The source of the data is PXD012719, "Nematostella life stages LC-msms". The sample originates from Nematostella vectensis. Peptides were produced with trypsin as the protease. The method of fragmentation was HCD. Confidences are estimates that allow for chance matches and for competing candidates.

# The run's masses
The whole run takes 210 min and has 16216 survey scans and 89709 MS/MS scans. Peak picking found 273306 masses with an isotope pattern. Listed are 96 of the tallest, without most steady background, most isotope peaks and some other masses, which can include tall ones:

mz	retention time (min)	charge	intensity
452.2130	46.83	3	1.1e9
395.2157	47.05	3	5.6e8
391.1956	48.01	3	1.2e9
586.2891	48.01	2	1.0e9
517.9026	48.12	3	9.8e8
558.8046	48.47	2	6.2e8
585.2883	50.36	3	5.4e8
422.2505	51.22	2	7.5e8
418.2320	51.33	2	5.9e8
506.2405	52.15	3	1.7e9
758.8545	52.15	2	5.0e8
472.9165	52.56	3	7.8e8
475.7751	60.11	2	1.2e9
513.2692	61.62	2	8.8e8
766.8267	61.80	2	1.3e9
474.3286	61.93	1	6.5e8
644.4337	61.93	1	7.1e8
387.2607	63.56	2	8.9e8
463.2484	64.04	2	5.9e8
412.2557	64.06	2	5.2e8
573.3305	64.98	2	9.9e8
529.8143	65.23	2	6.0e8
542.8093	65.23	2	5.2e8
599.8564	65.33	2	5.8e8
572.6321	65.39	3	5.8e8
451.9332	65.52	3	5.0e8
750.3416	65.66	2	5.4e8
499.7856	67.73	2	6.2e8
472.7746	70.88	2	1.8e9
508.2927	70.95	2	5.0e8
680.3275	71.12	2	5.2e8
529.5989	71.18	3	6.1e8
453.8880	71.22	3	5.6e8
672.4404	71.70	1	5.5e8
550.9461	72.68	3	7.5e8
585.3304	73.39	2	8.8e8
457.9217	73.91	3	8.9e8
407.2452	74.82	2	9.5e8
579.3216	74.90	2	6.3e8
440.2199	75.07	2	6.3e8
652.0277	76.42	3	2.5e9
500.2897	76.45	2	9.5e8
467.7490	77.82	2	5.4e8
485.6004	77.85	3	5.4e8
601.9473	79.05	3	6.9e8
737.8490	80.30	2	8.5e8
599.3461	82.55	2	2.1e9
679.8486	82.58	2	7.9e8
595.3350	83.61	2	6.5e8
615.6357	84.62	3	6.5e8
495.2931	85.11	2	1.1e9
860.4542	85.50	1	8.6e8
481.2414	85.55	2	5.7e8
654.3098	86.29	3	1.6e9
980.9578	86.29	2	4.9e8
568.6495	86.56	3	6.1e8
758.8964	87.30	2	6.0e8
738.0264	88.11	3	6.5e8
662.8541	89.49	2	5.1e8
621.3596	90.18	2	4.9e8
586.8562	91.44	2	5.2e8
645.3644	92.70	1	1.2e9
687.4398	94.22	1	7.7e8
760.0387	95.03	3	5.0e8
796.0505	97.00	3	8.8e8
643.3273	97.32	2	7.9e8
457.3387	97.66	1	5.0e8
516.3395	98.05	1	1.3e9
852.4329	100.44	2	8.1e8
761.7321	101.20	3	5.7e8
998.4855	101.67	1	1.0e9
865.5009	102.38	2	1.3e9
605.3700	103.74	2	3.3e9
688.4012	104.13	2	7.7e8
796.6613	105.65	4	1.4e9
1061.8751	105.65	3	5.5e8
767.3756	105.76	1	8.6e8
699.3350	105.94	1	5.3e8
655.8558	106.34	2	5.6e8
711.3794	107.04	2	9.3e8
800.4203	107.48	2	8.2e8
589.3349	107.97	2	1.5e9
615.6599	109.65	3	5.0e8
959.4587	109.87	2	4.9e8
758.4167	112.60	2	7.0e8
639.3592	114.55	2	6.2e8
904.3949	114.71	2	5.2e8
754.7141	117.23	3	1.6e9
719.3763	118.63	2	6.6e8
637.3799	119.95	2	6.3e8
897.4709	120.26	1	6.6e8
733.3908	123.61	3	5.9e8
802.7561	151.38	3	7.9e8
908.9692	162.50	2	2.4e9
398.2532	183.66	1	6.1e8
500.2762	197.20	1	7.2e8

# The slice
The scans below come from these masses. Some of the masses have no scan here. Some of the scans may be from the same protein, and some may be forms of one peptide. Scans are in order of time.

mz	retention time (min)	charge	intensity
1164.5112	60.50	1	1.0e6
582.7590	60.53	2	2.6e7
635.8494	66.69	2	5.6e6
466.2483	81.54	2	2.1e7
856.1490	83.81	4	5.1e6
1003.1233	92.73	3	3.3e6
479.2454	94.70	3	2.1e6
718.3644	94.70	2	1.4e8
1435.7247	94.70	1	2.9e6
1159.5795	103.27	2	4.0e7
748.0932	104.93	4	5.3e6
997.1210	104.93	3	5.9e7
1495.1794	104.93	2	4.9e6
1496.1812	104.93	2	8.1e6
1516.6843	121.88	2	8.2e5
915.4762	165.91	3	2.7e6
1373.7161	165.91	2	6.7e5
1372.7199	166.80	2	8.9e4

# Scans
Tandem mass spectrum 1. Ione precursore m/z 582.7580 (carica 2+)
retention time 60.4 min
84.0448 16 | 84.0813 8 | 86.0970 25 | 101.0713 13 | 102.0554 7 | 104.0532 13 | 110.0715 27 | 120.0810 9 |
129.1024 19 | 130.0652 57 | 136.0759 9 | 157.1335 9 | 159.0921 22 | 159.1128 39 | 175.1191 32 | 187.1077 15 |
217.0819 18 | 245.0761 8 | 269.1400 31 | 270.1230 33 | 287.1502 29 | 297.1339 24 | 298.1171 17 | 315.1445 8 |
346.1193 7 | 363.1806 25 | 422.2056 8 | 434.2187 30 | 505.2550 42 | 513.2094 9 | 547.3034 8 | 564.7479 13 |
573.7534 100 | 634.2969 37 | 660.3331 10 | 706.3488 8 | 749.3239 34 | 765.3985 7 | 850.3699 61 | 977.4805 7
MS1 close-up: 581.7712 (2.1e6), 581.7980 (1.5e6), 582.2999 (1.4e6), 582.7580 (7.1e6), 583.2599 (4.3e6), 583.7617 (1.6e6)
Proposed peptides:
1) QWTDEAAGMR (secure, 99%)
Explained peaks: y1 at 175.1191 | y3 at 363.1806 | y4 at 434.2187 | y5 at 505.2550 | y6 at 634.2969 | y7 at 749.3239 | y8 at 850.3699 | b2 at 315.1445 | b2-H2O at 297.1339 | b2-NH3 at 298.1171 | b4-H2O at 513.2094 | a1 at 101.0713 | a2 at 287.1502 | precursor-H2O^2 at 573.7534 | internal-TD at 217.0819 | internal-DE at 245.0761 | immonium E-H2O at 84.0448 | immonium E at 102.0554 | immonium M at 104.0532 | immonium W at 159.0921

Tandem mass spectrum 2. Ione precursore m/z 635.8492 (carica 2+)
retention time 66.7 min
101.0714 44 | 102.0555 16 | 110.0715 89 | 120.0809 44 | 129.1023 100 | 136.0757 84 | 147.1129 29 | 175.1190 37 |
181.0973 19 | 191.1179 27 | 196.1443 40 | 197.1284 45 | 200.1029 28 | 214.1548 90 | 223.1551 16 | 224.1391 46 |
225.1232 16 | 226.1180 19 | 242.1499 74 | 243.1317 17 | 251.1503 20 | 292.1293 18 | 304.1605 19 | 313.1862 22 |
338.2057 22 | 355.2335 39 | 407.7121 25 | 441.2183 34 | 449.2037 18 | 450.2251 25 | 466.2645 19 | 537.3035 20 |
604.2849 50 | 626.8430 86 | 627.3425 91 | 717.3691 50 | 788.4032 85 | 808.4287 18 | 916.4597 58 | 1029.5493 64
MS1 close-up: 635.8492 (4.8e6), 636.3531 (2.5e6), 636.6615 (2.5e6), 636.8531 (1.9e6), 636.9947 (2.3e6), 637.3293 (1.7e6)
Proposed peptides:
1) QLLQALYHER (secure, 99%)
Explained peaks: y1 at 175.1190 | y2 at 304.1605 | y3 at 441.2183 | y4 at 604.2849 | y5 at 717.3691 | y6 at 788.4032 | y7 at 916.4597 | y8 at 1029.5493 | b2 at 242.1499 | b3 at 355.2335 | y7-NH3^2 at 450.2251 | b2-H2O at 224.1391 | b2-NH3 at 225.1232 | b3-NH3 at 338.2057 | b4-NH3 at 466.2645 | b5-NH3 at 537.3035 | a1 at 101.0714 | a2 at 214.1548 | precursor-H2O^2 at 626.8430 | precursor-NH3^2 at 627.3425 | internal-QA at 200.1029 | internal-LQA at 313.1862 | immonium E at 102.0555 | immonium H at 110.0715 | immonium Y at 136.0757

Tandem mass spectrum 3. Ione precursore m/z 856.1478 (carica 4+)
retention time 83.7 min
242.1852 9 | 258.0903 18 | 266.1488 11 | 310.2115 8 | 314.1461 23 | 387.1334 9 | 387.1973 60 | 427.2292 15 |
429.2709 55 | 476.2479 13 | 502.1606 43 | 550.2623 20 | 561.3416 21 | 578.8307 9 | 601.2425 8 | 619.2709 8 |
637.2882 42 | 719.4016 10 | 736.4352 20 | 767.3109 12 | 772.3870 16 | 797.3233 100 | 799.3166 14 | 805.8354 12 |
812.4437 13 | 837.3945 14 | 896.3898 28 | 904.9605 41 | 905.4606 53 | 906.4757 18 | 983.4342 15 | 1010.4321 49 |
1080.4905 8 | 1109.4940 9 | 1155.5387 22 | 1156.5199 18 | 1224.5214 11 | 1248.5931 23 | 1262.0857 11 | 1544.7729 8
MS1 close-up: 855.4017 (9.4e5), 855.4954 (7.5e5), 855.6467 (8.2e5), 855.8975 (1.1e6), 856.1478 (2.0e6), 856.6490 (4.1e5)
Proposed peptides:
1) IKTFAPWQC[Carbamidomethyl]DKPAPPAPC[Carbamidomethyl]EDVNVC[Carbamidomethyl]SYPDR isolated at M+3 (probable, 90%)
Explained peaks: y3 at 387.1973 | y4 at 550.2623 | y5 at 637.2882 | y6 at 797.3233 | y7 at 896.3898 | y8 at 1010.4321 | y9 at 1109.4940 | y10 at 1224.5214 | y13^2 at 805.8354 | b2 at 242.1852 | b5 at 561.3416 | b13^2 at 772.3870 | b16^2 at 904.9605 | b20^2 at 1155.5387 | b22^2 at 1262.0857 | internal-PC[Carbamidomethyl] at 258.0903 | internal-PAP at 266.1488 | internal-PC[Carbamidomethyl]E at 387.1334 | internal-PC[Carbamidomethyl]ED at 502.1606 | b16^2 isotope at 905.4606

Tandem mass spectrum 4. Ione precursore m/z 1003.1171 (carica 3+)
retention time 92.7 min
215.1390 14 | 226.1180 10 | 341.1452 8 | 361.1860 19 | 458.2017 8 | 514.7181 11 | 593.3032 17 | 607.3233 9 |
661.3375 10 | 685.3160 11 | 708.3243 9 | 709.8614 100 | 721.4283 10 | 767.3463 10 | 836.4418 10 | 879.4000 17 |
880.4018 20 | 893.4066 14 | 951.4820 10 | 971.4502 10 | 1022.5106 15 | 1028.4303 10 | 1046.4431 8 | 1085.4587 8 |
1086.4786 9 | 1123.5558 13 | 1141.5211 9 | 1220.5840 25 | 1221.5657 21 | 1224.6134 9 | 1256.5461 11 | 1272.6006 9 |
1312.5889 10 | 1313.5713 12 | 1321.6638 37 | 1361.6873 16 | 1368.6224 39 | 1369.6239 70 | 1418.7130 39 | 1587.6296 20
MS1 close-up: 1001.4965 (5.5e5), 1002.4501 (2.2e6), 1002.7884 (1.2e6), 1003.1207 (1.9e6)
Proposed peptides:
1) GLHGELC[Carbamidomethyl]NM[Oxidation]IDGC[Carbamidomethyl]NPPTTADDAYNLIK isolated at M+2 (probable, 85%)
2) GLHGELC[Carbamidomethyl]NM[Oxidation]IDGC[Carbamidomethyl]N[Deamidated]PPTTADDAYNLIK isolated at M+1 (outside chance, 10%)
Explained peaks under the best match: y6 at 721.4283 | y7 at 836.4418 | y8 at 951.4820 | y9 at 1022.5106 | y10 at 1123.5558 | y11 at 1224.6134 | y12 at 1321.6638 | y12^2 at 661.3375 | y13 at 1418.7130 | y13^2 at 709.8614 | b6 at 607.3233 | b7 at 767.3463 | b9 at 1028.4303 | b9^2 at 514.7181 | b10 at 1141.5211 | b11 at 1256.5461 | b12 at 1313.5713 | b14 at 1587.6296 | b20^2 at 1085.4587 | y23-NH3^2 at 1312.5889

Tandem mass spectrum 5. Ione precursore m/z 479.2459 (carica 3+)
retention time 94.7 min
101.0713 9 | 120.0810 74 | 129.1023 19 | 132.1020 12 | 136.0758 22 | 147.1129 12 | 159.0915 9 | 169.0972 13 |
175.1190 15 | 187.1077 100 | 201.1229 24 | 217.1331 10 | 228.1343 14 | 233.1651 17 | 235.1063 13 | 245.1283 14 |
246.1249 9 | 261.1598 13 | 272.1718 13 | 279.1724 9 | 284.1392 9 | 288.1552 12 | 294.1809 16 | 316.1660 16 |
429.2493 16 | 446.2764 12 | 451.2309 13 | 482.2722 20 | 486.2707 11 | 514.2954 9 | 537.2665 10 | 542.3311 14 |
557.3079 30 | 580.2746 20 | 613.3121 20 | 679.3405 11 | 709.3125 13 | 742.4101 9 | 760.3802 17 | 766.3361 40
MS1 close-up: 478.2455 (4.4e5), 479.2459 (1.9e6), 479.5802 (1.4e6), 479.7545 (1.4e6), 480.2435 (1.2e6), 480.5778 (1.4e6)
Proposed peptides:
1) APFLQIGGDNEFK (secure, 99%)
Explained peaks: y1 at 147.1129 | y2 at 294.1809 | y4 at 537.2665 | y6 at 709.3125 | y7 at 766.3361 | b2 at 169.0972 | b3 at 316.1660 | b4 at 429.2493 | b5 at 557.3079 | y1-H2O at 129.1023 | internal-IGG at 228.1343 | internal-PFLQ at 486.2707 | immonium Q at 101.0713 | immonium F at 120.0810

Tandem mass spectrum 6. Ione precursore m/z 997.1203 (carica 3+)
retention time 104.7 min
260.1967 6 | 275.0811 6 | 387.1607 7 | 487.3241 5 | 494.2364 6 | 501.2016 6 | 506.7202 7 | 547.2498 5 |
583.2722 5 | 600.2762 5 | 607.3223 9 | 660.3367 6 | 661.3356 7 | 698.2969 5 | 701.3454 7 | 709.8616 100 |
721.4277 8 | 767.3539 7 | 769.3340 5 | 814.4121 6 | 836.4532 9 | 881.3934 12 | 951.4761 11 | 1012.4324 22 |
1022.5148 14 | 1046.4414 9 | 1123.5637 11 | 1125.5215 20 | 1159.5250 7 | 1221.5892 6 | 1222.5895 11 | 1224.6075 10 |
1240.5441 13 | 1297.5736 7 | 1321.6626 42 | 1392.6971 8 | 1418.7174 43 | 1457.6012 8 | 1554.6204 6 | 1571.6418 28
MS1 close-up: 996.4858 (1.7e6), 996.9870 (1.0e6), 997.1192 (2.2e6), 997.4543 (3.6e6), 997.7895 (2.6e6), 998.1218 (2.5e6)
Proposed peptides:
1) GLHGELC[Carbamidomethyl]NMIDGC[Carbamidomethyl]NPPTTADDAYNLIK (secure, 99%)
Explained peaks: y2 at 260.1967 | y4 at 487.3241 | y6 at 721.4277 | y7 at 836.4532 | y8 at 951.4761 | y9 at 1022.5148 | y10 at 1123.5637 | y11 at 1224.6075 | y12 at 1321.6626 | y12^2 at 661.3356 | y13 at 1418.7174 | y13^2 at 709.8616 | b5 at 494.2364 | b6 at 607.3223 | b7 at 767.3539 | b8 at 881.3934 | b9 at 1012.4324 | b9^2 at 506.7202 | b10 at 1125.5215 | b11 at 1240.5441 | b12 at 1297.5736 | b13 at 1457.6012 | b14 at 1571.6418 | y13-NH3^2 at 701.3454 | b14-NH3 at 1554.6204 | internal-C[Carbamidomethyl]N at 275.0811 | internal-PPTTAD at 583.2722

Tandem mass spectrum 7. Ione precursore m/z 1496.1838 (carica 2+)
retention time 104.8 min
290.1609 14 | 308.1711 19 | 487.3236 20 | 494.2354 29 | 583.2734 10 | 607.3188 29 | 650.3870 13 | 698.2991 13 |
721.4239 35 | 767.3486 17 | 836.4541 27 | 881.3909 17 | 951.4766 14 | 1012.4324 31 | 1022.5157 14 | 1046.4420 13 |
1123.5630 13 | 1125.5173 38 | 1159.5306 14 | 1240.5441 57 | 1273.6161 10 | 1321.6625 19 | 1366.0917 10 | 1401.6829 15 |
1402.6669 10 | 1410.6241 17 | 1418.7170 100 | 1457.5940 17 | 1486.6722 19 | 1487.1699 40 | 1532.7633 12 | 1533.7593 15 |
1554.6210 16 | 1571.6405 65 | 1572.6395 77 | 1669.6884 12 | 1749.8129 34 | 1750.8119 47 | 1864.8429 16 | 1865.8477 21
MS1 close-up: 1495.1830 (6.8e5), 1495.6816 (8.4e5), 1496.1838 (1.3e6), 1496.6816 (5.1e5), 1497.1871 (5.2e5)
Proposed peptides:
1) GLHGELC[Carbamidomethyl]NMIDGC[Carbamidomethyl]NPPTTADDAYNLIK isolated at M+2 (secure, 98%)
Explained peaks: y4 at 487.3236 | y5 at 650.3870 | y6 at 721.4239 | y7 at 836.4541 | y8 at 951.4766 | y9 at 1022.5157 | y10 at 1123.5630 | y12 at 1321.6625 | y13 at 1418.7170 | y14 at 1532.7633 | y16 at 1749.8129 | y17 at 1864.8429 | b3 at 308.1711 | b5 at 494.2354 | b6 at 607.3188 | b7 at 767.3486 | b8 at 881.3909 | b9 at 1012.4324 | b10 at 1125.5173 | b11 at 1240.5441 | b13 at 1457.5940 | b14 at 1571.6405 | y13-NH3 at 1401.6829 | b3-H2O at 290.1609 | b14-NH3 at 1554.6210 | precursor-NH3^2 at 1486.6722 | internal-PPTTAD at 583.2734 | precursor-NH3^2 isotope at 1487.1699 | y14 isotope at 1533.7593 | b14 isotope at 1572.6395 | y16 isotope at 1750.8119 | y17 isotope at 1865.8477

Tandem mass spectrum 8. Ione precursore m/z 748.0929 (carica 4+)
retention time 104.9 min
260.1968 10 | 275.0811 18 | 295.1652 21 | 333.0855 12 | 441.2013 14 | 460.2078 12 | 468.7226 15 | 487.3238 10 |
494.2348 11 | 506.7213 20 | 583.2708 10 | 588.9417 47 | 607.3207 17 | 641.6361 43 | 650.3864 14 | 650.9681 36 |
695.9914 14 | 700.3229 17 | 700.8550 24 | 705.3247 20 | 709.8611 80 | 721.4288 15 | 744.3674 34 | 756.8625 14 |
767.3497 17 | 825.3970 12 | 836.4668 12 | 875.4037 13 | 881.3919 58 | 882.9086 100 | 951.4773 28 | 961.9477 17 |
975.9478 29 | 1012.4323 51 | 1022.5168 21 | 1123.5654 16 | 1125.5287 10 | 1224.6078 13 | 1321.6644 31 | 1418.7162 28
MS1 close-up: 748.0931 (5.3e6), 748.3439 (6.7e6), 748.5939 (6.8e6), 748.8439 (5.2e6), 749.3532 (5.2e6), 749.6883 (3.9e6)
The same neutral mass as scan 6, in a different charge state and at about the same time. The peaks in common include that scan's y6, y8, y9, y10, y11, y12, y13 and y13^2.
Proposed peptides:
1) GLHGELC[Carbamidomethyl]NMIDGC[Carbamidomethyl]NPPTTADDAYNLIK (secure, 99%)
Explained peaks: y2 at 260.1968 | y4 at 487.3238 | y5 at 650.3864 | y6 at 721.4288 | y8 at 951.4773 | y9 at 1022.5168 | y10 at 1123.5654 | y11 at 1224.6078 | y12 at 1321.6644 | y13 at 1418.7162 | y13^2 at 709.8611 | y16^2 at 875.4037 | b5 at 494.2348 | b6 at 607.3207 | b7 at 767.3497 | b8 at 881.3919 | b8^2 at 441.2013 | b9 at 1012.4323 | b9^2 at 506.7213 | b10 at 1125.5287 | y13-H2O^2 at 700.8550 | internal-C[Carbamidomethyl]N at 275.0811 | internal-DGC[Carbamidomethyl] at 333.0855 | internal-PPTTAD at 583.2708

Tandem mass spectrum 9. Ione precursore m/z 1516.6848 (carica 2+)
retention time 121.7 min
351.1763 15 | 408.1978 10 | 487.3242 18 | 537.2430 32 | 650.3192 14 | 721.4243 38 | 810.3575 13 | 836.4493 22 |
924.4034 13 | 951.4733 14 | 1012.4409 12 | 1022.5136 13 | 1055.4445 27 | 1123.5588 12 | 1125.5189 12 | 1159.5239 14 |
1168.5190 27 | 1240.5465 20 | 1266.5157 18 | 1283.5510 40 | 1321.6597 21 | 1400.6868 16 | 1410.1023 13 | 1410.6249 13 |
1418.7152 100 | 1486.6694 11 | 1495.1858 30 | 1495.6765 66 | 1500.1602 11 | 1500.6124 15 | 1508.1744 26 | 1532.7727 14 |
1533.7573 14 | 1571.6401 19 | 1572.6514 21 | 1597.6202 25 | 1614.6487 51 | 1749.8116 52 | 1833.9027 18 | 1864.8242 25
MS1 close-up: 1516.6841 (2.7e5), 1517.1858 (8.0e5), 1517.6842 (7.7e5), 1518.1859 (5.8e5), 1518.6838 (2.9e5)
Against scan 8, the neutral mass is about 43.01 Da heavier. The peaks in common include scan 8's y4, y6, y8, y9, y10, y12 and y13. Moved by the same mass: that scan's b5 to 537.2430, b6 to 650.3192, b7 to 810.3575, b8 to 924.4034, b9 to 1055.4445.
Proposed peptides:
1) [Carbamyl]-GLHGELC[Carbamidomethyl]NMIDGC[Carbamidomethyl]NPPTTADDAYNLIK (favoured, 80%)
2) anything else (outside chance, 20%)
Explained peaks: y4 at 487.3242 | y6 at 721.4243 | y7 at 836.4493 | y8 at 951.4733 | y9 at 1022.5136 | y10 at 1123.5588 | y12 at 1321.6597 | y13 at 1418.7152 | y14 at 1532.7727 | y16 at 1749.8116 | y17 at 1864.8242 | y25^2 at 1410.1023 | b3 at 351.1763 | b4 at 408.1978 | b5 at 537.2430 | b6 at 650.3192 | b7 at 810.3575 | b8 at 924.4034 | b9 at 1055.4445 | b10 at 1168.5190 | b11 at 1283.5510 | b13 at 1500.6124 | b14 at 1614.6487 | y13-H2O at 1400.6868 | b11-NH3 at 1266.5157 | b14-NH3 at 1597.6202 | precursor-NH3^2 at 1508.1744

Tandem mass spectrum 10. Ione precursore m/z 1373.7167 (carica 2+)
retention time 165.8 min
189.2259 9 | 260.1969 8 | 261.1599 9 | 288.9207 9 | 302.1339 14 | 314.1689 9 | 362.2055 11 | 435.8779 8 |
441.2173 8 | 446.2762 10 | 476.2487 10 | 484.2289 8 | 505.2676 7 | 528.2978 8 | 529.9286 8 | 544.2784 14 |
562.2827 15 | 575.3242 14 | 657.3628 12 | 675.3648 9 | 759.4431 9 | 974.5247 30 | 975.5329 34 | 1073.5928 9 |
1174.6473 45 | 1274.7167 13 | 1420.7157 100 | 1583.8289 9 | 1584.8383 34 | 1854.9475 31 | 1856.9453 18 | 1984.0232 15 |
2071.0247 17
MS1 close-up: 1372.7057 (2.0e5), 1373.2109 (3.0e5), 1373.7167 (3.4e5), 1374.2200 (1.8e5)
Proposed peptides:
1) FLTEALSQGDVYFVTVSQAIEWIK isolated at M+2 (probable, 90%)
2) FLTEALSQ[Deamidated]GDVYFVTVSQAIEWIK isolated at M+1 (outside chance, 10%)
Explained peaks under the best match: y2 at 260.1969 | y3 at 446.2762 | y4 at 575.3242 | y6 at 759.4431 | y8 at 974.5247 | y9 at 1073.5928 | y10 at 1174.6473 | y13 at 1583.8289 | y16 at 1854.9475 | b2 at 261.1599 | b3 at 362.2055 | b5 at 562.2827 | b6 at 675.3648 | b5-H2O at 544.2784 | b6-H2O at 657.3628 | internal-TEA at 302.1339 | internal-EAL at 314.1689 | y8 isotope at 975.5329 | y13 isotope at 1584.8383

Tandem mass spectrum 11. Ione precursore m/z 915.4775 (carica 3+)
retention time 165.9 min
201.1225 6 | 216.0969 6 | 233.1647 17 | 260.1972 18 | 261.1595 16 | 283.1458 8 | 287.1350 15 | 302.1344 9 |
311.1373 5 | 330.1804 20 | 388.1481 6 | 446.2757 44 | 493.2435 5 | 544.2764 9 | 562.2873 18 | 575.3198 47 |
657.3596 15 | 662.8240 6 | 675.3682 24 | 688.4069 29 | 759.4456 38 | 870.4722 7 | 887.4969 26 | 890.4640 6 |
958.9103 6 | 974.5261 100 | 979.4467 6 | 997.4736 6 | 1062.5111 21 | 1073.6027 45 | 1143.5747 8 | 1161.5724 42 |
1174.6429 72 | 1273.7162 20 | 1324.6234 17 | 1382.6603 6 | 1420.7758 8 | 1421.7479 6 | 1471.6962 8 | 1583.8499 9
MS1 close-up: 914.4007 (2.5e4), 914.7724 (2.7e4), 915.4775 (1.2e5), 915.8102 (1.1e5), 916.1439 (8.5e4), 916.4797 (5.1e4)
Proposed peptides:
1) FLTEALSQGDVYFVTVSQAIEWIK (secure, 99%)
Explained peaks: y2 at 260.1972 | y3 at 446.2757 | y4 at 575.3198 | y5 at 688.4069 | y6 at 759.4456 | y7 at 887.4969 | y8 at 974.5261 | y9 at 1073.6027 | y10 at 1174.6429 | y11 at 1273.7162 | y12 at 1420.7758 | y13 at 1583.8499 | b2 at 261.1595 | b5 at 562.2873 | b6 at 675.3682 | b8 at 890.4640 | b10 at 1062.5111 | b11 at 1161.5724 | b12 at 1324.6234 | b13 at 1471.6962 | y7-NH3 at 870.4722 | b5-H2O at 544.2764 | b6-H2O at 657.3596 | b11-H2O at 1143.5747 | a2 at 233.1647 | internal-LS at 201.1225 | internal-SQ at 216.0969 | internal-YF-CO at 283.1458 | internal-SQA at 287.1350 | internal-TEA at 302.1344 | internal-YF at 311.1373 | internal-SQGD at 388.1481

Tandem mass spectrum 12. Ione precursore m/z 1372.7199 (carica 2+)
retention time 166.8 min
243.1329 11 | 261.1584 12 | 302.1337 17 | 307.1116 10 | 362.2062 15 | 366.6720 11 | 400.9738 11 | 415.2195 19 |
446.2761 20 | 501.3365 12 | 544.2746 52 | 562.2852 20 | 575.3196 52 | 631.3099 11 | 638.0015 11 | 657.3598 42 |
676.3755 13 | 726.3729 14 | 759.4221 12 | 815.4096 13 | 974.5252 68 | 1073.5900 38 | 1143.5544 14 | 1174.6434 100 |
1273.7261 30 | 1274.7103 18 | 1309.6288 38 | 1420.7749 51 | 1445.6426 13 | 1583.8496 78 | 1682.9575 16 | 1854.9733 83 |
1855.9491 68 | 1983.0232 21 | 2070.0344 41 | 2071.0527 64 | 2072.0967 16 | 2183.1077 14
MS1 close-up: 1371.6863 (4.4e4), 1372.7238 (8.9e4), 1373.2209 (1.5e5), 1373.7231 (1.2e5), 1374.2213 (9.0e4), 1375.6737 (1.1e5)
Same neutral mass as scan 11, at another charge. Shared peaks include scan 11's y3, y4, y8, y9, y10, y11, y12 and y13.
Proposed peptides:
1) FLTEALSQGDVYFVTVSQAIEWIK (secure, 99%)
Explained peaks: y3 at 446.2761 | y4 at 575.3196 | y8 at 974.5252 | y9 at 1073.5900 | y10 at 1174.6434 | y11 at 1273.7261 | y12 at 1420.7749 | y13 at 1583.8496 | y16 at 1854.9733 | y17 at 1983.0232 | y18 at 2070.0344 | y19 at 2183.1077 | b2 at 261.1584 | b3 at 362.2062 | b5 at 562.2852 | b5-H2O at 544.2746 | b6-H2O at 657.3598 | b11-H2O at 1143.5544 | internal-IE at 243.1329 | internal-TEA at 302.1337 | internal-LTEA at 415.2195 | y18 isotope at 2071.0527

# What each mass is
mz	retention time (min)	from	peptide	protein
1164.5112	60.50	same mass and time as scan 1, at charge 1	QWTDEAAGMR	NodB homology domain-containing protein (A7T0W4)
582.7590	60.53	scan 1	QWTDEAAGMR	NodB homology domain-containing protein (A7T0W4)
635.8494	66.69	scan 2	QLLQALYHER	NodB homology domain-containing protein (A7T0W4)
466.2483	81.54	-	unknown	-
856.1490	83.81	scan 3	IKTFAPWQC[Carbamidomethyl]DKPAPPAPC[Carbamidomethyl]EDVNVC[Carbamidomethyl]SYPDR isolated at M+3	NodB homology domain-containing protein (A7T0W4)
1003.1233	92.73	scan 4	GLHGELC[Carbamidomethyl]NM[Oxidation]IDGC[Carbamidomethyl]NPPTTADDAYNLIK isolated at M+2	NodB homology domain-containing protein (A7T0W4)
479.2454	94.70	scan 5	APFLQIGGDNEFK	NodB homology domain-containing protein (A7T0W4)
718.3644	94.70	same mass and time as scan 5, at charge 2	APFLQIGGDNEFK	NodB homology domain-containing protein (A7T0W4)
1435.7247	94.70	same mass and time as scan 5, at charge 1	APFLQIGGDNEFK	NodB homology domain-containing protein (A7T0W4)
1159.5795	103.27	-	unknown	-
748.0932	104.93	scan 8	GLHGELC[Carbamidomethyl]NMIDGC[Carbamidomethyl]NPPTTADDAYNLIK	NodB homology domain-containing protein (A7T0W4)
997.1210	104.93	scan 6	GLHGELC[Carbamidomethyl]NMIDGC[Carbamidomethyl]NPPTTADDAYNLIK	NodB homology domain-containing protein (A7T0W4)
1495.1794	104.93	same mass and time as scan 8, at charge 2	GLHGELC[Carbamidomethyl]NMIDGC[Carbamidomethyl]NPPTTADDAYNLIK	NodB homology domain-containing protein (A7T0W4)
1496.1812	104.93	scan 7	GLHGELC[Carbamidomethyl]NMIDGC[Carbamidomethyl]NPPTTADDAYNLIK isolated at M+2	NodB homology domain-containing protein (A7T0W4)
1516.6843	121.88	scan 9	[Carbamyl]-GLHGELC[Carbamidomethyl]NMIDGC[Carbamidomethyl]NPPTTADDAYNLIK (uncertain)	NodB homology domain-containing protein (A7T0W4), if the peptide is right
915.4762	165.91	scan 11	FLTEALSQGDVYFVTVSQAIEWIK	NodB homology domain-containing protein (A7T0W4)
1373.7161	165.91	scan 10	FLTEALSQGDVYFVTVSQAIEWIK isolated at M+2	NodB homology domain-containing protein (A7T0W4)
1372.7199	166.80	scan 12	FLTEALSQGDVYFVTVSQAIEWIK	NodB homology domain-containing protein (A7T0W4)

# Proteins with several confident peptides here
- Scans 1, 2, 3, 4, 5, 6, 7, 8, 10, 11 and 12: 6 peptides of NodB homology domain-containing protein (NEMVEDRAFT_v1g140878, A7T0W4). These scans cover residues 79-88, 112-121, 140-152, 210-236, 272-295 and 303-331 of its 355 residues. Scan 9 may belong here too.